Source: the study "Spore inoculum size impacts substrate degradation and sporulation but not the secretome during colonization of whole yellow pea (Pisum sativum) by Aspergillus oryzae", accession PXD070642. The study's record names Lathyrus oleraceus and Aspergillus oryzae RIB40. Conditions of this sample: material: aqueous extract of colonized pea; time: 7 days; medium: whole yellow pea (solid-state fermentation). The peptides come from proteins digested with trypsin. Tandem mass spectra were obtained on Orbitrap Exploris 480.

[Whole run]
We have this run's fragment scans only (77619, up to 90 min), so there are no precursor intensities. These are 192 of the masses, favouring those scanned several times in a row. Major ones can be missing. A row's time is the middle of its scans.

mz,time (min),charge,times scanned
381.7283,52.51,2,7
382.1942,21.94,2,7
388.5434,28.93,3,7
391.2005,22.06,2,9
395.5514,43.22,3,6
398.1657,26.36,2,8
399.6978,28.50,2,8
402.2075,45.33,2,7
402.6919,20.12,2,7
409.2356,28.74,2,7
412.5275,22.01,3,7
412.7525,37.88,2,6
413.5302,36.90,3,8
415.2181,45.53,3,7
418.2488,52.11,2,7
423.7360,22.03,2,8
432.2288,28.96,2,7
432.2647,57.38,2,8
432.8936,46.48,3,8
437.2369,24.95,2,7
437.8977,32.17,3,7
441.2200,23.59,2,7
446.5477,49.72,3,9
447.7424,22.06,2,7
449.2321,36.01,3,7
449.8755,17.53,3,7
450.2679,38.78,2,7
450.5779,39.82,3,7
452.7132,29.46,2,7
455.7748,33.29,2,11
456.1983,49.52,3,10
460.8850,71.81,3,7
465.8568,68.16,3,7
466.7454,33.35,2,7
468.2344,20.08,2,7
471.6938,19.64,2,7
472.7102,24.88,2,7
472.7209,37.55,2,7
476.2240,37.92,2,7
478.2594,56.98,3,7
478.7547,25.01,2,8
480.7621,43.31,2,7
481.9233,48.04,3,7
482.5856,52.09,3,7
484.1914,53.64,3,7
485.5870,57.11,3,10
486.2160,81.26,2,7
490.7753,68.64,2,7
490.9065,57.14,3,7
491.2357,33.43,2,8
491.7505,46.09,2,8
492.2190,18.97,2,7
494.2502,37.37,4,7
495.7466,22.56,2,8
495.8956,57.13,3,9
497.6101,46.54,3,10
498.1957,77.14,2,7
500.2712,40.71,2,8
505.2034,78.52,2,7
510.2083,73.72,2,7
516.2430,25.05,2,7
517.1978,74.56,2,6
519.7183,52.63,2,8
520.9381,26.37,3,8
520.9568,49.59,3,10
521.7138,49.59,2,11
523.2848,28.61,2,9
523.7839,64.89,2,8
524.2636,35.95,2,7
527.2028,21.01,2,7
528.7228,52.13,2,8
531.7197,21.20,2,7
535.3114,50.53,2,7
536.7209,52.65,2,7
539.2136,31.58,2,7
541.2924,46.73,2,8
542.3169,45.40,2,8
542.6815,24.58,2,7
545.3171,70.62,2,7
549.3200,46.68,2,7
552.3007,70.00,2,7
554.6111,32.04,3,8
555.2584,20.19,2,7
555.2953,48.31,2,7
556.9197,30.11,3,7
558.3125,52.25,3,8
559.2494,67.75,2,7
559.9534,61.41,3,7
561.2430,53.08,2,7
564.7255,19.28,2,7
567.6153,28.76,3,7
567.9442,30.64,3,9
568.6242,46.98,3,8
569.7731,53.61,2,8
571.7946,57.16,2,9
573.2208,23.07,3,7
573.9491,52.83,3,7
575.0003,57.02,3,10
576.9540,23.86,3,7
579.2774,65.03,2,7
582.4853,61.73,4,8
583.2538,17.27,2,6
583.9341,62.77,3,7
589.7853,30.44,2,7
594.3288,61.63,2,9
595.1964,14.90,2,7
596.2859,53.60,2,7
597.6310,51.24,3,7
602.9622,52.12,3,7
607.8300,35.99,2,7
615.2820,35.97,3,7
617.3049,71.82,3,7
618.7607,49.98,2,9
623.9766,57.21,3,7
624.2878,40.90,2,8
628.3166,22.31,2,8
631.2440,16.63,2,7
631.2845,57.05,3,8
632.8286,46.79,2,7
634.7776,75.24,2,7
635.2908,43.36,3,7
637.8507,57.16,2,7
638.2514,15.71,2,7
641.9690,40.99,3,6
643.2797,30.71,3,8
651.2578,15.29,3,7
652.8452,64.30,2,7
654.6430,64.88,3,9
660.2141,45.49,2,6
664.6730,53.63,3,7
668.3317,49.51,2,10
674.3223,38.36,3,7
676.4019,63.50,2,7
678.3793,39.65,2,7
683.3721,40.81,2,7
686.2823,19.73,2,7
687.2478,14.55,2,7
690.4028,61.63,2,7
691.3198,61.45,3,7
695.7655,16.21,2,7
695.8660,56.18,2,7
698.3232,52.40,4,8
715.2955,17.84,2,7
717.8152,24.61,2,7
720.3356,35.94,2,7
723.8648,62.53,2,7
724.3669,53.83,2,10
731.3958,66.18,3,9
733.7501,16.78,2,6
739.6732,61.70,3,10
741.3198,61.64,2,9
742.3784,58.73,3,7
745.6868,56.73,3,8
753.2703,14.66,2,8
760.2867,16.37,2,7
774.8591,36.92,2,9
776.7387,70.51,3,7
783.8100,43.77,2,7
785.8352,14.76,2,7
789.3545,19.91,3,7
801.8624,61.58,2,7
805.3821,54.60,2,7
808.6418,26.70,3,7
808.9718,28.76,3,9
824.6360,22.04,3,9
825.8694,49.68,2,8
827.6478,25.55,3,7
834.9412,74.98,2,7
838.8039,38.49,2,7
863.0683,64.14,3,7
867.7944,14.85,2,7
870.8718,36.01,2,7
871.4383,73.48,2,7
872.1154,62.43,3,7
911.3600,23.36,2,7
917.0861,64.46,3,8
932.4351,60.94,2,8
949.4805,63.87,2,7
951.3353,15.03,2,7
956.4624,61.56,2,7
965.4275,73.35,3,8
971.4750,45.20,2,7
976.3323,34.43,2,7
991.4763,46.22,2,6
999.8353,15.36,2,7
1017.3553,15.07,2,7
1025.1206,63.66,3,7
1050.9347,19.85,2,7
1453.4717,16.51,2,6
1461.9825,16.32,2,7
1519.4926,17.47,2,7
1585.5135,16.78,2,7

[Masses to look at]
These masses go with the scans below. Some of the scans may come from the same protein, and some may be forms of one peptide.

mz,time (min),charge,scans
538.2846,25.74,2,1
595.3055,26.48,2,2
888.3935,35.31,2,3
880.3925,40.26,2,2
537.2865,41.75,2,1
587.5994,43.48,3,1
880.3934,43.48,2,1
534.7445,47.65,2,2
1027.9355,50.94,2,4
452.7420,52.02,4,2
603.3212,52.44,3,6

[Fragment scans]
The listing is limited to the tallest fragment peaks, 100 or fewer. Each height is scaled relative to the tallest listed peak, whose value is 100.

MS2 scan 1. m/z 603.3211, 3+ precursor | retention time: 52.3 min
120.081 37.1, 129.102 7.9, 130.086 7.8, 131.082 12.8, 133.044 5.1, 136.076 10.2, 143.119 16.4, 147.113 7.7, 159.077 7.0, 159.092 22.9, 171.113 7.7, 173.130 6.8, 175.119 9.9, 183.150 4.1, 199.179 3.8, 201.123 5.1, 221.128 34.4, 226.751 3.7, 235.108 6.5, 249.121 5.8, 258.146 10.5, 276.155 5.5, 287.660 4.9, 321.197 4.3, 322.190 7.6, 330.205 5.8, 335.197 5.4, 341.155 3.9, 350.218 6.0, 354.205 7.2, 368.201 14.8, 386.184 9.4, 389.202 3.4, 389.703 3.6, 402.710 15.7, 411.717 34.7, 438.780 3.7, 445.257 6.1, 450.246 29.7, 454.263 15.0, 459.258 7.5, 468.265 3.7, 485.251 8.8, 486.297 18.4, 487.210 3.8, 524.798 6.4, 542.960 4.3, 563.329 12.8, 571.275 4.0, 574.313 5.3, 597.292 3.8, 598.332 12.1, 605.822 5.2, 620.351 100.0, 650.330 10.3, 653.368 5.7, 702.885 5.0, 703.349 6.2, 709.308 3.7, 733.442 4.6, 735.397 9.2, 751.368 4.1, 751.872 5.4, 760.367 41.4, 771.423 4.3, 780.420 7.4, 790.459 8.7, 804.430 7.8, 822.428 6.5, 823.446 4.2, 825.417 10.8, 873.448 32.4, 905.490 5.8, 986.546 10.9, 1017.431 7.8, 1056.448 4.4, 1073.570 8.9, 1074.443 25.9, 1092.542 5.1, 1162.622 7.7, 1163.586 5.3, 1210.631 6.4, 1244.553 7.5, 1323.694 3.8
Sequence: TFHVIHSILGGC(+57.02)PIEK
ID confidence: very high
Fragment annotation:
147.113  y1
276.155  y2
486.297  y4
703.349  y6
760.367  y7
873.448  y8
986.546  y9
1073.570  y10
1210.631  y11
605.822  y11^2+
1323.694  y12
780.420  y14^2+
249.121  b2
386.184  b3
485.251  b4
598.332  b5
735.397  b6
368.201  b6^2+
822.428  b7
411.717  b7^2+
468.265  b8^2+
524.798  b9^2+
1162.622  b11
129.102  y1-H2O
130.086  y1-NH3
258.146  y2-H2O
597.292  y11-NH3^2+
702.885  y13-H2O^2+
771.423  y14-H2O^2+
804.430  b7-H2O
402.710  b7-H2O^2+
459.258  b8-H2O^2+
221.128  a2
143.119  internal-LG-CO
171.113  internal-LG
173.130  internal-SI-CO
201.123  internal-SI
350.218  internal-HVI
120.081  immonium F
133.044  immonium C(cam)

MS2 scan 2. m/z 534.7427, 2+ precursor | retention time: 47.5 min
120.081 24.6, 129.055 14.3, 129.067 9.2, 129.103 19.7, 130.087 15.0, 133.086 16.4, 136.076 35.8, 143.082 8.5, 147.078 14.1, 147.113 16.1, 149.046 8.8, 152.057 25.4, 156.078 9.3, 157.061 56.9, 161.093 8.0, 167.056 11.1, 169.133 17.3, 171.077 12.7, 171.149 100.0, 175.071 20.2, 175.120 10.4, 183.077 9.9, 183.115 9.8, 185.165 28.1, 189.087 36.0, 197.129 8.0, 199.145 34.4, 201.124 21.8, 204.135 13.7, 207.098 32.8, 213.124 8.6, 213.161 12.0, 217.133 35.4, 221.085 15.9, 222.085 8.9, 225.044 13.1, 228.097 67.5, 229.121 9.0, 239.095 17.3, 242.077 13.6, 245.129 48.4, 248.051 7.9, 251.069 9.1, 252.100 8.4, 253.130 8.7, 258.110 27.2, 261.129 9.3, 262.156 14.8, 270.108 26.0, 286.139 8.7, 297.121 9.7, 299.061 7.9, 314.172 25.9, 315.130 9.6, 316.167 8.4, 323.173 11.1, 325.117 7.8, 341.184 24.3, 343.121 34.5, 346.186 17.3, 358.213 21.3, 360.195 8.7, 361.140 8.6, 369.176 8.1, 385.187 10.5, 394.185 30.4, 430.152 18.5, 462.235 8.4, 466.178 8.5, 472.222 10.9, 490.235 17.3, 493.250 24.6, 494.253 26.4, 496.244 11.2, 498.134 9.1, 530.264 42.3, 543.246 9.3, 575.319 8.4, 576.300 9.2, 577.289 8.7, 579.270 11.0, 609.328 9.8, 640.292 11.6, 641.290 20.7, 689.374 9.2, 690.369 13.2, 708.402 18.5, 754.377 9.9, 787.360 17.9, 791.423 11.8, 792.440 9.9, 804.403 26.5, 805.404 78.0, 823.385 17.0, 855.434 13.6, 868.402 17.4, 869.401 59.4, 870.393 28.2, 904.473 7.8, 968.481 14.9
Sequence: SSAPFLGDSTS
ID confidence: very high
Fragment annotation:
207.098  y2
466.178  y5
579.270  y6
823.385  y8
175.071  b2
490.235  b5
189.087  y2-H2O
157.061  b2-H2O
228.097  b3-H2O
472.222  b5-H2O
147.078  a2
462.235  a5
120.081  immonium F

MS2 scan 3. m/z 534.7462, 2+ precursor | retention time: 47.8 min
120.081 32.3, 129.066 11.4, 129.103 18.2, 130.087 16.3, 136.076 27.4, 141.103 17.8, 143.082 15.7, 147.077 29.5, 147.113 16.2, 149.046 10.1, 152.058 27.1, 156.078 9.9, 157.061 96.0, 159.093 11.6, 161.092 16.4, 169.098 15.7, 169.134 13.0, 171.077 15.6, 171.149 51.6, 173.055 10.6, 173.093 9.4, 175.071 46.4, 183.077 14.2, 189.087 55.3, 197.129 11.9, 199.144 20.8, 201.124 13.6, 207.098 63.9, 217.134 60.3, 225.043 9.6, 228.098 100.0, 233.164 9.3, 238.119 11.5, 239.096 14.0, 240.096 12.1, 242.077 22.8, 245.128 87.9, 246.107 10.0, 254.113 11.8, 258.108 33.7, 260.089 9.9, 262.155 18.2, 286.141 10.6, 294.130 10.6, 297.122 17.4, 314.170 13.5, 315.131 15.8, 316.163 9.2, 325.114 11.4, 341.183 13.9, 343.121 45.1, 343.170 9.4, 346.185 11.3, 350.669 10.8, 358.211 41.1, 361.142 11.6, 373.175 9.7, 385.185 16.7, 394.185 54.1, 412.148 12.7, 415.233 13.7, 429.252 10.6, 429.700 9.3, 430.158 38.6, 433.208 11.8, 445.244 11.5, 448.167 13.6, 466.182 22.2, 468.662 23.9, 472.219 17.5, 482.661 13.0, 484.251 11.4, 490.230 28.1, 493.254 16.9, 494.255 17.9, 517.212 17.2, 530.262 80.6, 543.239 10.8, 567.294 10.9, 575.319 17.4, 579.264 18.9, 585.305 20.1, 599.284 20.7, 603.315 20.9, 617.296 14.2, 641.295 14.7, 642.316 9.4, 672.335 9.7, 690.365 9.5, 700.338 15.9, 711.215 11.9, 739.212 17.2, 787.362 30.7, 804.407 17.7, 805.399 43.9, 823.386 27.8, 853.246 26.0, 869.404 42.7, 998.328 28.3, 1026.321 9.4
Same precursor as scan 2 and at about the same time. Shared peaks include that scan's b2, b5, y2, y5, y6 and y8.
Sequence: SSAPFLGDSTS
ID confidence: very high
Fragment annotation:
207.098  y2
294.130  y3
466.182  y5
579.264  y6
823.386  y8
175.071  b2
246.107  b3
490.230  b5
603.315  b6
189.087  y2-H2O
448.167  y5-H2O
157.061  b2-H2O
228.098  b3-H2O
472.219  b5-H2O
585.305  b6-H2O
147.077  a2
575.319  a6
242.077  internal-GDS-H2O
260.089  internal-GDS
286.141  internal-LGD
316.163  internal-APF
358.211  internal-PFL
373.175  internal-LGDS
415.233  internal-PFLG
429.252  internal-APFL
433.208  internal-FLGD
530.262  internal-PFLGD
617.296  internal-PFLGDS
120.081  immonium F

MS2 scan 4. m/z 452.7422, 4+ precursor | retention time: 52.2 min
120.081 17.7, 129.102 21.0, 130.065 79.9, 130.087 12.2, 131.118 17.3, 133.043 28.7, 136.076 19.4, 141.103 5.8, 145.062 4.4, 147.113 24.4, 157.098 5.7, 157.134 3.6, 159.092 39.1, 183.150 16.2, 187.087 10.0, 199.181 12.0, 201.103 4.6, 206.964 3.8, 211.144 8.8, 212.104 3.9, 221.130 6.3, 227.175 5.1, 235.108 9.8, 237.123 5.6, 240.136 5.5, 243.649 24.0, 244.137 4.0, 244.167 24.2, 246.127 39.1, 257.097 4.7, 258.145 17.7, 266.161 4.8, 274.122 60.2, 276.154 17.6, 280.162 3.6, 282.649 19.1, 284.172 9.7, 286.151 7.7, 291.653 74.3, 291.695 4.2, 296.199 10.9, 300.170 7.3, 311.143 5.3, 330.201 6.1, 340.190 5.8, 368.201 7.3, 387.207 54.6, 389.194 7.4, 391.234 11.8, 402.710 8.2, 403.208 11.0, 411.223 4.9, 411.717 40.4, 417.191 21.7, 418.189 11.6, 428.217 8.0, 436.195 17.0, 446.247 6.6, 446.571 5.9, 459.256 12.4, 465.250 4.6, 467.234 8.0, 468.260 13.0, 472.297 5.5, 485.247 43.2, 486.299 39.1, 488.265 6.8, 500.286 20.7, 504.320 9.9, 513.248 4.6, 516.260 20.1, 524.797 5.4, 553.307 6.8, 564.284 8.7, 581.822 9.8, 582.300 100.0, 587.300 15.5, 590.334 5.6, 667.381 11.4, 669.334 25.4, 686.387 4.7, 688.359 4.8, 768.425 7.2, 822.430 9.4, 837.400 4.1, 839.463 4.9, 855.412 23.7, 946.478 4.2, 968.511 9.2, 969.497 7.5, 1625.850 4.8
Same neutral mass as scan 1, at another charge and at about the same time. Recurring here: scan 1's b6^2+, b7, b7^2+, b8^2+, b9^2+, y1, y2 and y4.
Sequence: TFHVIHSILGGC(+57.02)PIEK
ID confidence: very high
Fragment annotation:
147.113  y1
276.154  y2
486.299  y4
243.649  y4^2+
485.247  b4
368.201  b6^2+
822.430  b7
411.717  b7^2+
468.260  b8^2+
524.797  b9^2+
553.307  b10^2+
581.822  b11^2+
129.102  y1-H2O
130.087  y1-NH3
258.145  y2-H2O
428.217  y8-H2O^2+
968.511  y9-H2O
969.497  y9-NH3
467.234  b4-H2O
402.710  b7-H2O^2+
459.256  b8-H2O^2+
221.130  a2
120.081  immonium F
133.043  immonium C(cam)
Probable second peptide in the scan: IC(+57.02)IIWSPGGSHK (3+), giving b2 274.122, y2 284.172, b3 387.207, y6 582.300, y7 669.334, y8 855.412

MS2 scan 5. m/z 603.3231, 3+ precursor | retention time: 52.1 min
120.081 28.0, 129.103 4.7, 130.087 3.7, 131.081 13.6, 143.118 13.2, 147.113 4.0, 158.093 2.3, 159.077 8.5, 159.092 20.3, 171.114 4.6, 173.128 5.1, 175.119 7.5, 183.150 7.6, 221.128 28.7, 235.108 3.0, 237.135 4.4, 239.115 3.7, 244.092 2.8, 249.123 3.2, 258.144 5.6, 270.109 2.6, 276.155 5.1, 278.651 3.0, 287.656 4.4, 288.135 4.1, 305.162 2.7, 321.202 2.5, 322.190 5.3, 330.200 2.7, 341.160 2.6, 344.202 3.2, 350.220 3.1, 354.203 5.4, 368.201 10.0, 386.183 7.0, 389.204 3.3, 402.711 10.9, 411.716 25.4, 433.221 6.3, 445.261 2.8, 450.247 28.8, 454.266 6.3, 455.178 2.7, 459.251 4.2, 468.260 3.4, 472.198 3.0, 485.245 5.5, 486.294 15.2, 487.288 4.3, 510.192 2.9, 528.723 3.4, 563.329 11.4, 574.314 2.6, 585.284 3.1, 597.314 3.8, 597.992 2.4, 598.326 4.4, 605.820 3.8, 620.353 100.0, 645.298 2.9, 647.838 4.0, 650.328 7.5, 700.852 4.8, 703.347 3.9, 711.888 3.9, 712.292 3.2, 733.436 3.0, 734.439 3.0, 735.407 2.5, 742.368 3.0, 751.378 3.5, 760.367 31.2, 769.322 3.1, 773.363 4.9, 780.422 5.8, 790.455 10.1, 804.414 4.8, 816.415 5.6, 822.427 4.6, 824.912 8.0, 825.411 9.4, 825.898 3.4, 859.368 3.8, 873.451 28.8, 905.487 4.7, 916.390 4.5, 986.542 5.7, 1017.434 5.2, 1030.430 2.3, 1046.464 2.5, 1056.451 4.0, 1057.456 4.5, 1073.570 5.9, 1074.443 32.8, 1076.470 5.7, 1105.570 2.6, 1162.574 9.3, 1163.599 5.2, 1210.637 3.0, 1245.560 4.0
Same precursor as scan 1 and at about the same time. Shared peaks include scan 1's y6, y7, y8, y9, y10, y11, y11^2+ and y14^2+.
Sequence: TFHVIHSILGGC(+57.02)PIEK
ID confidence: very high
Fragment annotation:
147.113  y1
276.155  y2
486.294  y4
703.347  y6
760.367  y7
873.451  y8
986.542  y9
1073.570  y10
1210.637  y11
605.820  y11^2+
711.888  y13^2+
780.422  y14^2+
249.123  b2
386.183  b3
485.245  b4
368.201  b6^2+
822.427  b7
411.716  b7^2+
468.260  b8^2+
129.103  y1-H2O
130.087  y1-NH3
258.144  y2-H2O
804.414  b7-H2O
402.711  b7-H2O^2+
459.251  b8-H2O^2+
221.128  a2
597.314  precursor-H2O^3+
350.220  internal-HVI
120.081  immonium F

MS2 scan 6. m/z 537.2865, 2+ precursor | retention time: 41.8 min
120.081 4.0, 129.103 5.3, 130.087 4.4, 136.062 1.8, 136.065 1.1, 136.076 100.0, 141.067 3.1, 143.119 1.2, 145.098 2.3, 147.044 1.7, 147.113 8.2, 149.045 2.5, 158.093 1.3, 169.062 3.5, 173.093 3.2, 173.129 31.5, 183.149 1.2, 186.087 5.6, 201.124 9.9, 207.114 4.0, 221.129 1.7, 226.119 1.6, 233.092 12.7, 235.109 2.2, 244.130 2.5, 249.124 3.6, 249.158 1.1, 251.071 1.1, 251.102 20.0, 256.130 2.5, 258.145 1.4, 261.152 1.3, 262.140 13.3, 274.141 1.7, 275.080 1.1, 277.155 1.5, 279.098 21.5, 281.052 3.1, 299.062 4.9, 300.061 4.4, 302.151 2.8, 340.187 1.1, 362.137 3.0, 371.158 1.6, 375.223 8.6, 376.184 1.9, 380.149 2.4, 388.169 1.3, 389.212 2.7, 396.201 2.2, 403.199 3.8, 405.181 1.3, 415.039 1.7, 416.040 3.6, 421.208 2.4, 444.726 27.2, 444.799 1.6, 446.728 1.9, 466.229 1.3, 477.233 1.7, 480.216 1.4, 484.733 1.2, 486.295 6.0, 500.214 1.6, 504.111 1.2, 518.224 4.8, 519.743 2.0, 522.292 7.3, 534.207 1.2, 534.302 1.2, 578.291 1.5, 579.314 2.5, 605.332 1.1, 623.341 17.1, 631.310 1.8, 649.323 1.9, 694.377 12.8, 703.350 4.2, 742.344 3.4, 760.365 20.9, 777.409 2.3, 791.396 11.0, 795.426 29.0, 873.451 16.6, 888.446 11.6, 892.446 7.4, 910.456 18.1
Against scan 1, the neutral mass is about 734.38 Da lighter. The peaks in common include scan 1's y1, y4, y6, y7 and y8.
Sequence: SILGGC(+57.02)PIEK
ID confidence: very high
Fragment annotation:
147.113  y1
486.295  y4
703.350  y6
760.365  y7
873.451  y8
201.124  b2
129.103  y1-H2O
130.087  y1-NH3
258.145  y2-H2O
173.129  a2

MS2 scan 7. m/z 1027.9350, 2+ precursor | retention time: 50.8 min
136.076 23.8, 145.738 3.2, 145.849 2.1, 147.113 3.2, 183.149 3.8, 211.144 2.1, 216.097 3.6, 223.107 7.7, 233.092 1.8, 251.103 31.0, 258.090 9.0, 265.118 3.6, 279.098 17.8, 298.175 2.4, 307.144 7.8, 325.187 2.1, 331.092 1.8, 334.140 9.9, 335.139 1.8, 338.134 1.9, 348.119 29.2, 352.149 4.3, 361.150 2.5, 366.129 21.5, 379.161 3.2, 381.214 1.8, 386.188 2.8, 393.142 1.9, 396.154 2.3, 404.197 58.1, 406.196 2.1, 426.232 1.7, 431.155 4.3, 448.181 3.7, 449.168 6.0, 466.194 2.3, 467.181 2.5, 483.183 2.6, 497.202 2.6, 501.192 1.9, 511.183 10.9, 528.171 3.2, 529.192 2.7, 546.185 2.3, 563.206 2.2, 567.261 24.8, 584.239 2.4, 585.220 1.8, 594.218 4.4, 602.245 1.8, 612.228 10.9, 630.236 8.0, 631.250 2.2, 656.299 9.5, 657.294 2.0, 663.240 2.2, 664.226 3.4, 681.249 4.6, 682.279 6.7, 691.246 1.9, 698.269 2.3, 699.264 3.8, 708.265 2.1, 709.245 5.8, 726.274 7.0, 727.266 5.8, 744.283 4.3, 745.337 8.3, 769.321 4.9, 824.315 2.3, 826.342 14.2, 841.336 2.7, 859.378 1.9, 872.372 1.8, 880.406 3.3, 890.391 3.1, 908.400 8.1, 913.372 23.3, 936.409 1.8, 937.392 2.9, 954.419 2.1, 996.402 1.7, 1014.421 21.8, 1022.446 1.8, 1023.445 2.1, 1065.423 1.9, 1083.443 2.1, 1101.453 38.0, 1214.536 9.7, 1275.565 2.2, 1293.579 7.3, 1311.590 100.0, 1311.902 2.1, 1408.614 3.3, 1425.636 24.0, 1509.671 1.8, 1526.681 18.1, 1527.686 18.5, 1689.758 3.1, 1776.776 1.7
Sequence: DYSYTNPLSTSGSDYPC(+57.02)K
ID confidence: very high
Fragment annotation:
147.113  y1
307.144  y2
404.197  y3
567.261  y4
769.321  y6
826.342  y7
913.372  y8
1014.421  y9
1101.453  y10
1214.536  y11
1311.590  y12
656.299  y12^2+
1425.636  y13
1526.681  y14
1689.758  y15
1776.776  y16
279.098  b2
366.129  b3
529.192  b4
630.236  b5
744.283  b6
841.336  b7
954.419  b8
386.188  y3-H2O
996.402  y9-H2O
1083.443  y10-H2O
1293.579  y12-H2O
1408.614  y13-NH3
348.119  b3-H2O
511.183  b4-H2O
612.228  b5-H2O
726.274  b6-H2O
824.315  b7-NH3
936.409  b8-H2O
937.392  b8-NH3
1023.445  b9-H2O
251.103  a2
338.134  a3
602.245  a5
183.149  internal-PL-CO
211.144  internal-PL
216.097  internal-TN
258.090  internal-PC(+57.02)
265.118  internal-YT
298.175  internal-PLS
325.187  internal-NPL
334.140  internal-SYT-H2O
352.149  internal-SYT
361.150  internal-YTN-H2O
379.161  internal-YTN
426.232  internal-TNPL
466.194  internal-SYTN
136.076  immonium Y
1527.686  y14 M+1

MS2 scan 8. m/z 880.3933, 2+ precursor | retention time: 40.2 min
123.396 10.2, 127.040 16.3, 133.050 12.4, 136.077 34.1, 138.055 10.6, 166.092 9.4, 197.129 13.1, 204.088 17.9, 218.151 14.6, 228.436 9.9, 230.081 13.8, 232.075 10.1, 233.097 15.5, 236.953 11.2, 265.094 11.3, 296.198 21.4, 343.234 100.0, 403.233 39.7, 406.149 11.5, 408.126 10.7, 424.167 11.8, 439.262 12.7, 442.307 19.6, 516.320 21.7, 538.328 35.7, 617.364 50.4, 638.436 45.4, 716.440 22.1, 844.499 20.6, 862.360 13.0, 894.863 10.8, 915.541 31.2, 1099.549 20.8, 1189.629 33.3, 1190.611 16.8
Sequence: EMYM(+15.99)NC(+57.02)AQVTIGGAAK
ID confidence: high
Fragment annotation:
218.151  y2
403.233  y5
516.320  y6
617.364  y7
716.440  y8
844.499  y9
915.541  y10
1189.629  y12
424.167  b3
406.149  b3-H2O
233.097  a2
136.077  immonium Y

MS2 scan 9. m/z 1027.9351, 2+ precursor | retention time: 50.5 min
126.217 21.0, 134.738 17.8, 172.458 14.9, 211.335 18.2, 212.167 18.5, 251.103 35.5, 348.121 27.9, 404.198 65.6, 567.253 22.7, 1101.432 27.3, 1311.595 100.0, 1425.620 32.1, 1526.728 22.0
The same precursor as scan 7 and at about the same time. Shared peaks include that scan's y3, y4, y10, y12 and y13.
Sequence: DYSYTNPLSTSGSDYPC(+57.02)K
ID confidence: high
Fragment annotation:
404.198  y3
567.253  y4
1101.432  y10
1311.595  y12
1425.620  y13
348.121  b3-H2O
251.103  a2

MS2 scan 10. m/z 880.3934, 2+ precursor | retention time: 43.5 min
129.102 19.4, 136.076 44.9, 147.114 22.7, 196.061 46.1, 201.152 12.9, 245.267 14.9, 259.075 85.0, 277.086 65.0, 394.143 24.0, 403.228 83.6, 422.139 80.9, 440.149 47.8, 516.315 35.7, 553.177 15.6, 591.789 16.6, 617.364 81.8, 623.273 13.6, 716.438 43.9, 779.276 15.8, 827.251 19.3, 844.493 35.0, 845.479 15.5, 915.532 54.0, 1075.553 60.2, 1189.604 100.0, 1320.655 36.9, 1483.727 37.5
Same precursor as scan 8, but 3 min later. A modification may sit on another residue here, which would move the fragments between the two sites. Shared peaks include scan 8's y5, y6, y7, y8, y9, y10 and y12.
Sequence: EM(+15.99)YMNC(+57.02)AQVTIGGAAK
ID confidence: very high
Fragment annotation:
147.114  y1
403.228  y5
516.315  y6
617.364  y7
716.438  y8
844.493  y9
915.532  y10
1075.553  y11
1189.604  y12
1320.655  y13
1483.727  y14
277.086  b2
440.149  b3
129.102  y1-H2O
259.075  b2-H2O
422.139  b3-H2O
553.177  b4-H2O
827.251  b6-H2O
136.076  immonium Y

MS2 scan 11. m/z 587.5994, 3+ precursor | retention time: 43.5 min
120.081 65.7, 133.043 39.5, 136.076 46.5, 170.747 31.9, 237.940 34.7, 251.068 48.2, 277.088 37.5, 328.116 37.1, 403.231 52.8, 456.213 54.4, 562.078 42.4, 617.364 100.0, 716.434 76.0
Sequence: EM(+15.99)YMNC(+57.02)AQVTIGGAAK at M+1
ID confidence: moderate
Lower-ranked matches: EMYM(+15.99)NC(+57.02)AQVTIGGAAK at M+1 (very low)
The fragments leave the site open.
Fragment annotation (best match):
403.231  y5
617.364  y7
716.434  y8
277.088  b2
133.043  immonium C(cam)
136.076  immonium Y

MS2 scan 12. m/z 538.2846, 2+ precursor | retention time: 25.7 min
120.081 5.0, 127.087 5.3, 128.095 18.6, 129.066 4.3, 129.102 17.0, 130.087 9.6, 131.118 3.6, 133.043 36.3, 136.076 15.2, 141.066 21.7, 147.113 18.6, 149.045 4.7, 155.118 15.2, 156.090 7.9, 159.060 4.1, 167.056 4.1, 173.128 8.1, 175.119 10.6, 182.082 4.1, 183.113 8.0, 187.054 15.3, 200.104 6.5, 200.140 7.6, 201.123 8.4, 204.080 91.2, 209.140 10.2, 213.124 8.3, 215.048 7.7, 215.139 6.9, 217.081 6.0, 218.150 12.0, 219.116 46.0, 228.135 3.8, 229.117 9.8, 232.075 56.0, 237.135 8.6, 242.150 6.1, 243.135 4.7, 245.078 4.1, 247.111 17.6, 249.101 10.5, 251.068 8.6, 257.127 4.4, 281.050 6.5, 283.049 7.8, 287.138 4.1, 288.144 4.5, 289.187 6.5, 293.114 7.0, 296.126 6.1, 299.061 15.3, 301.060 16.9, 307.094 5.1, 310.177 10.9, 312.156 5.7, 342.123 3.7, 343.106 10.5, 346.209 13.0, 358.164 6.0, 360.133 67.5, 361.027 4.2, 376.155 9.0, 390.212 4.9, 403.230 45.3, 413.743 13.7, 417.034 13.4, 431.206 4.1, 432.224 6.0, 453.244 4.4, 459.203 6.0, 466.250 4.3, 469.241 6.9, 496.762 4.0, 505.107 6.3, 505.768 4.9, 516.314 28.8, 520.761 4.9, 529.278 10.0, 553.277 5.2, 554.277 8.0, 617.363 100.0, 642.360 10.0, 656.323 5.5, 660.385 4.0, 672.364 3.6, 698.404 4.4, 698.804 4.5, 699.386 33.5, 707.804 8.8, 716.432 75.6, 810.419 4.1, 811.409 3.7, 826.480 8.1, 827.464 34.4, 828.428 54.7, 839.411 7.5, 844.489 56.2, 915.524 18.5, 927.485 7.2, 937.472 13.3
Compared with scan 8, this peptide measures about 684.22 Da lighter. Shared peaks include that scan's y2, y5, y6, y7, y8, y9 and y10.
Sequence: C(+57.02)AQVTIGGAAK
ID confidence: very high
Fragment annotation:
147.113  y1
218.150  y2
289.187  y3
346.209  y4
403.230  y5
516.314  y6
617.363  y7
716.432  y8
844.489  y9
915.524  y10
232.075  b2
360.133  b3
459.203  b4
129.102  y1-H2O
130.087  y1-NH3
200.140  y2-H2O
201.123  y2-NH3
826.480  y9-H2O
827.464  y9-NH3
413.743  y9-H2O^2+
342.123  b3-H2O
343.106  b3-NH3
133.043  a1
204.080  a2
431.206  a4
529.278  precursor-H2O^2+
129.066  internal-GA
200.104  internal-AQ
215.139  internal-TI
228.135  internal-QV
257.127  internal-GGAA

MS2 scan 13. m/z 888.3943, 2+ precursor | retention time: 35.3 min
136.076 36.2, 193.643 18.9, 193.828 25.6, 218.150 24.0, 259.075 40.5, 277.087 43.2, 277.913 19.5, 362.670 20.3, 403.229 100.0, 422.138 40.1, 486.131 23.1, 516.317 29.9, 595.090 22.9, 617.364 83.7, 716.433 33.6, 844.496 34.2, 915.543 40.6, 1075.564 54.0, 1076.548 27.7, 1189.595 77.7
Relative to scan 10, the neutral mass is about 16.00 Da heavier. Recurring here: that scan's y5, y6, y7, y8, y9, y10, y11 and y12.
Sequence: EM(+15.99)YM(+15.99)NC(+57.02)AQVTIGGAAK
ID confidence: very high
Fragment annotation:
218.150  y2
403.229  y5
516.317  y6
617.364  y7
716.433  y8
844.496  y9
915.543  y10
1075.564  y11
1189.595  y12
277.087  b2
259.075  b2-H2O
422.138  b3-H2O
136.076  immonium Y

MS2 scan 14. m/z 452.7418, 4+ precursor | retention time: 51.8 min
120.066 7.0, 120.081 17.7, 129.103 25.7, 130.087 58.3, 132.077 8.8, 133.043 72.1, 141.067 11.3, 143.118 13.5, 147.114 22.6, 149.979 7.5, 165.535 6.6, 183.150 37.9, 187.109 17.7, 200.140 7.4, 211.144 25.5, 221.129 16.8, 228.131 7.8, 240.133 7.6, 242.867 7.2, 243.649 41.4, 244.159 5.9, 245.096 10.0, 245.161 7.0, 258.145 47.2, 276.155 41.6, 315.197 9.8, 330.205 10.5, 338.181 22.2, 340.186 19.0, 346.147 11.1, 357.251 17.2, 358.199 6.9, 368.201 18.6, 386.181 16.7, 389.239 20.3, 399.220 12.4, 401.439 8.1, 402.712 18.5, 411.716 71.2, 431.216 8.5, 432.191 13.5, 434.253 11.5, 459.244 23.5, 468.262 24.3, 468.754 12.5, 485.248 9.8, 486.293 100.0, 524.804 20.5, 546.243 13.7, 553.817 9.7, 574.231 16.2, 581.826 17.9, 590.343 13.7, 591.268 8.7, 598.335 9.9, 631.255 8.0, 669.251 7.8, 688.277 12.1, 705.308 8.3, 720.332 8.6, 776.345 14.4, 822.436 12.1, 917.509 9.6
Same precursor as scan 4 and at about the same time. The peaks in common include that scan's b7^2+, b8^2+, b9^2+, b11^2+, y1, y2, y4 and y4^2+.
Sequence: TFHVIHSILGGC(+57.02)PIEK
ID confidence: very high
Fragment annotation:
147.114  y1
276.155  y2
389.239  y3
486.293  y4
243.649  y4^2+
386.181  b3
485.248  b4
598.335  b5
368.201  b6^2+
822.436  b7
411.716  b7^2+
468.262  b8^2+
524.804  b9^2+
581.826  b11^2+
129.103  y1-H2O
130.087  y1-NH3
258.145  y2-H2O
402.712  b7-H2O^2+
917.509  b8-H2O
221.129  a2
183.150  internal-PI-CO
211.144  internal-PI
338.181  internal-IHS
340.186  internal-PIE
120.081  immonium F
133.043  immonium C(cam)

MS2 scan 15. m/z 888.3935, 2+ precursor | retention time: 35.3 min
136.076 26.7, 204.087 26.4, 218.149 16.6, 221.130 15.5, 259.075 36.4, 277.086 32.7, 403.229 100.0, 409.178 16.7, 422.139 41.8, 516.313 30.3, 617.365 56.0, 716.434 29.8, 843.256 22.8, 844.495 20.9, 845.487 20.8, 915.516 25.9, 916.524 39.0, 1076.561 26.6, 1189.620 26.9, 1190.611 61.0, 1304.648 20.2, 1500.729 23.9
The same precursor as scan 13 and at about the same time. Shared peaks include that scan's b2, y2, y5, y6, y7, y8, y9 and y12.
Sequence: EM(+15.99)YM(+15.99)NC(+57.02)AQVTIGGAAK
ID confidence: very high
Fragment annotation:
218.149  y2
403.229  y5
516.313  y6
617.365  y7
716.434  y8
844.495  y9
915.516  y10
1189.620  y12
277.086  b2
259.075  b2-H2O
422.139  b3-H2O
843.256  b6-H2O
136.076  immonium Y

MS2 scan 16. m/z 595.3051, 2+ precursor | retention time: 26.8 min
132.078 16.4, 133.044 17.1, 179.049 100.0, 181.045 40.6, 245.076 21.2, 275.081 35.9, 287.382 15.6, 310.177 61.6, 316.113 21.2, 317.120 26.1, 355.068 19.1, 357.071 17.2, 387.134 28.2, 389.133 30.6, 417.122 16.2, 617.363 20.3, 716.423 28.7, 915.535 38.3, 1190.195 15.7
Compared with scan 12, this peptide measures about 114.04 Da heavier. The peaks in common include scan 12's y7, y8 and y10.
Sequence: NC(+57.02)AQVTIGGAAK
ID confidence: moderate
Fragment annotation:
617.363  y7
716.423  y8
915.535  y10
275.081  b2
133.044  immonium C(cam)

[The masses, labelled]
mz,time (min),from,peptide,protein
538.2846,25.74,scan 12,C(+57.02)AQVTIGGAAK,"DNA, SC023 (Q2UHA2)"
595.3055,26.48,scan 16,NC(+57.02)AQVTIGGAAK (uncertain),"DNA, SC023 (Q2UHA2), if the peptide is right"
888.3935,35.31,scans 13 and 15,EM(+15.99)YM(+15.99)NC(+57.02)AQVTIGGAAK,"DNA, SC023 (Q2UHA2)"
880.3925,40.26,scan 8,EMYM(+15.99)NC(+57.02)AQVTIGGAAK,"DNA, SC023 (Q2UHA2)"
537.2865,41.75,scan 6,SILGGC(+57.02)PIEK,"DNA, SC023 (Q2UHA2)"
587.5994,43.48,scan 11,EM(+15.99)YMNC(+57.02)AQVTIGGAAK at M+1 (site uncertain),"DNA, SC023 (Q2UHA2)"
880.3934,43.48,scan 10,EM(+15.99)YMNC(+57.02)AQVTIGGAAK,"DNA, SC023 (Q2UHA2)"
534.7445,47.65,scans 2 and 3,SSAPFLGDSTS,"DNA, SC023 (Q2UHA2)"
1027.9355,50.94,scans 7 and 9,DYSYTNPLSTSGSDYPC(+57.02)K,"DNA, SC023 (Q2UHA2)"
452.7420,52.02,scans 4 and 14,TFHVIHSILGGC(+57.02)PIEK,"DNA, SC023 (Q2UHA2)"
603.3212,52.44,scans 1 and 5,TFHVIHSILGGC(+57.02)PIEK,"DNA, SC023 (Q2UHA2)"

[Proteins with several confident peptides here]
- Scans 1, 2, 3, 4, 5, 6, 7, 8, 9, 10, 11, 12, 13, 14 and 15: 6 peptides of DNA, SC023 (AO090023000525, Q2UHA2). These scans cover residues 40-57, 102-117, 146-161 and 221-231 of its 346 residues. Scan 16 may belong here too.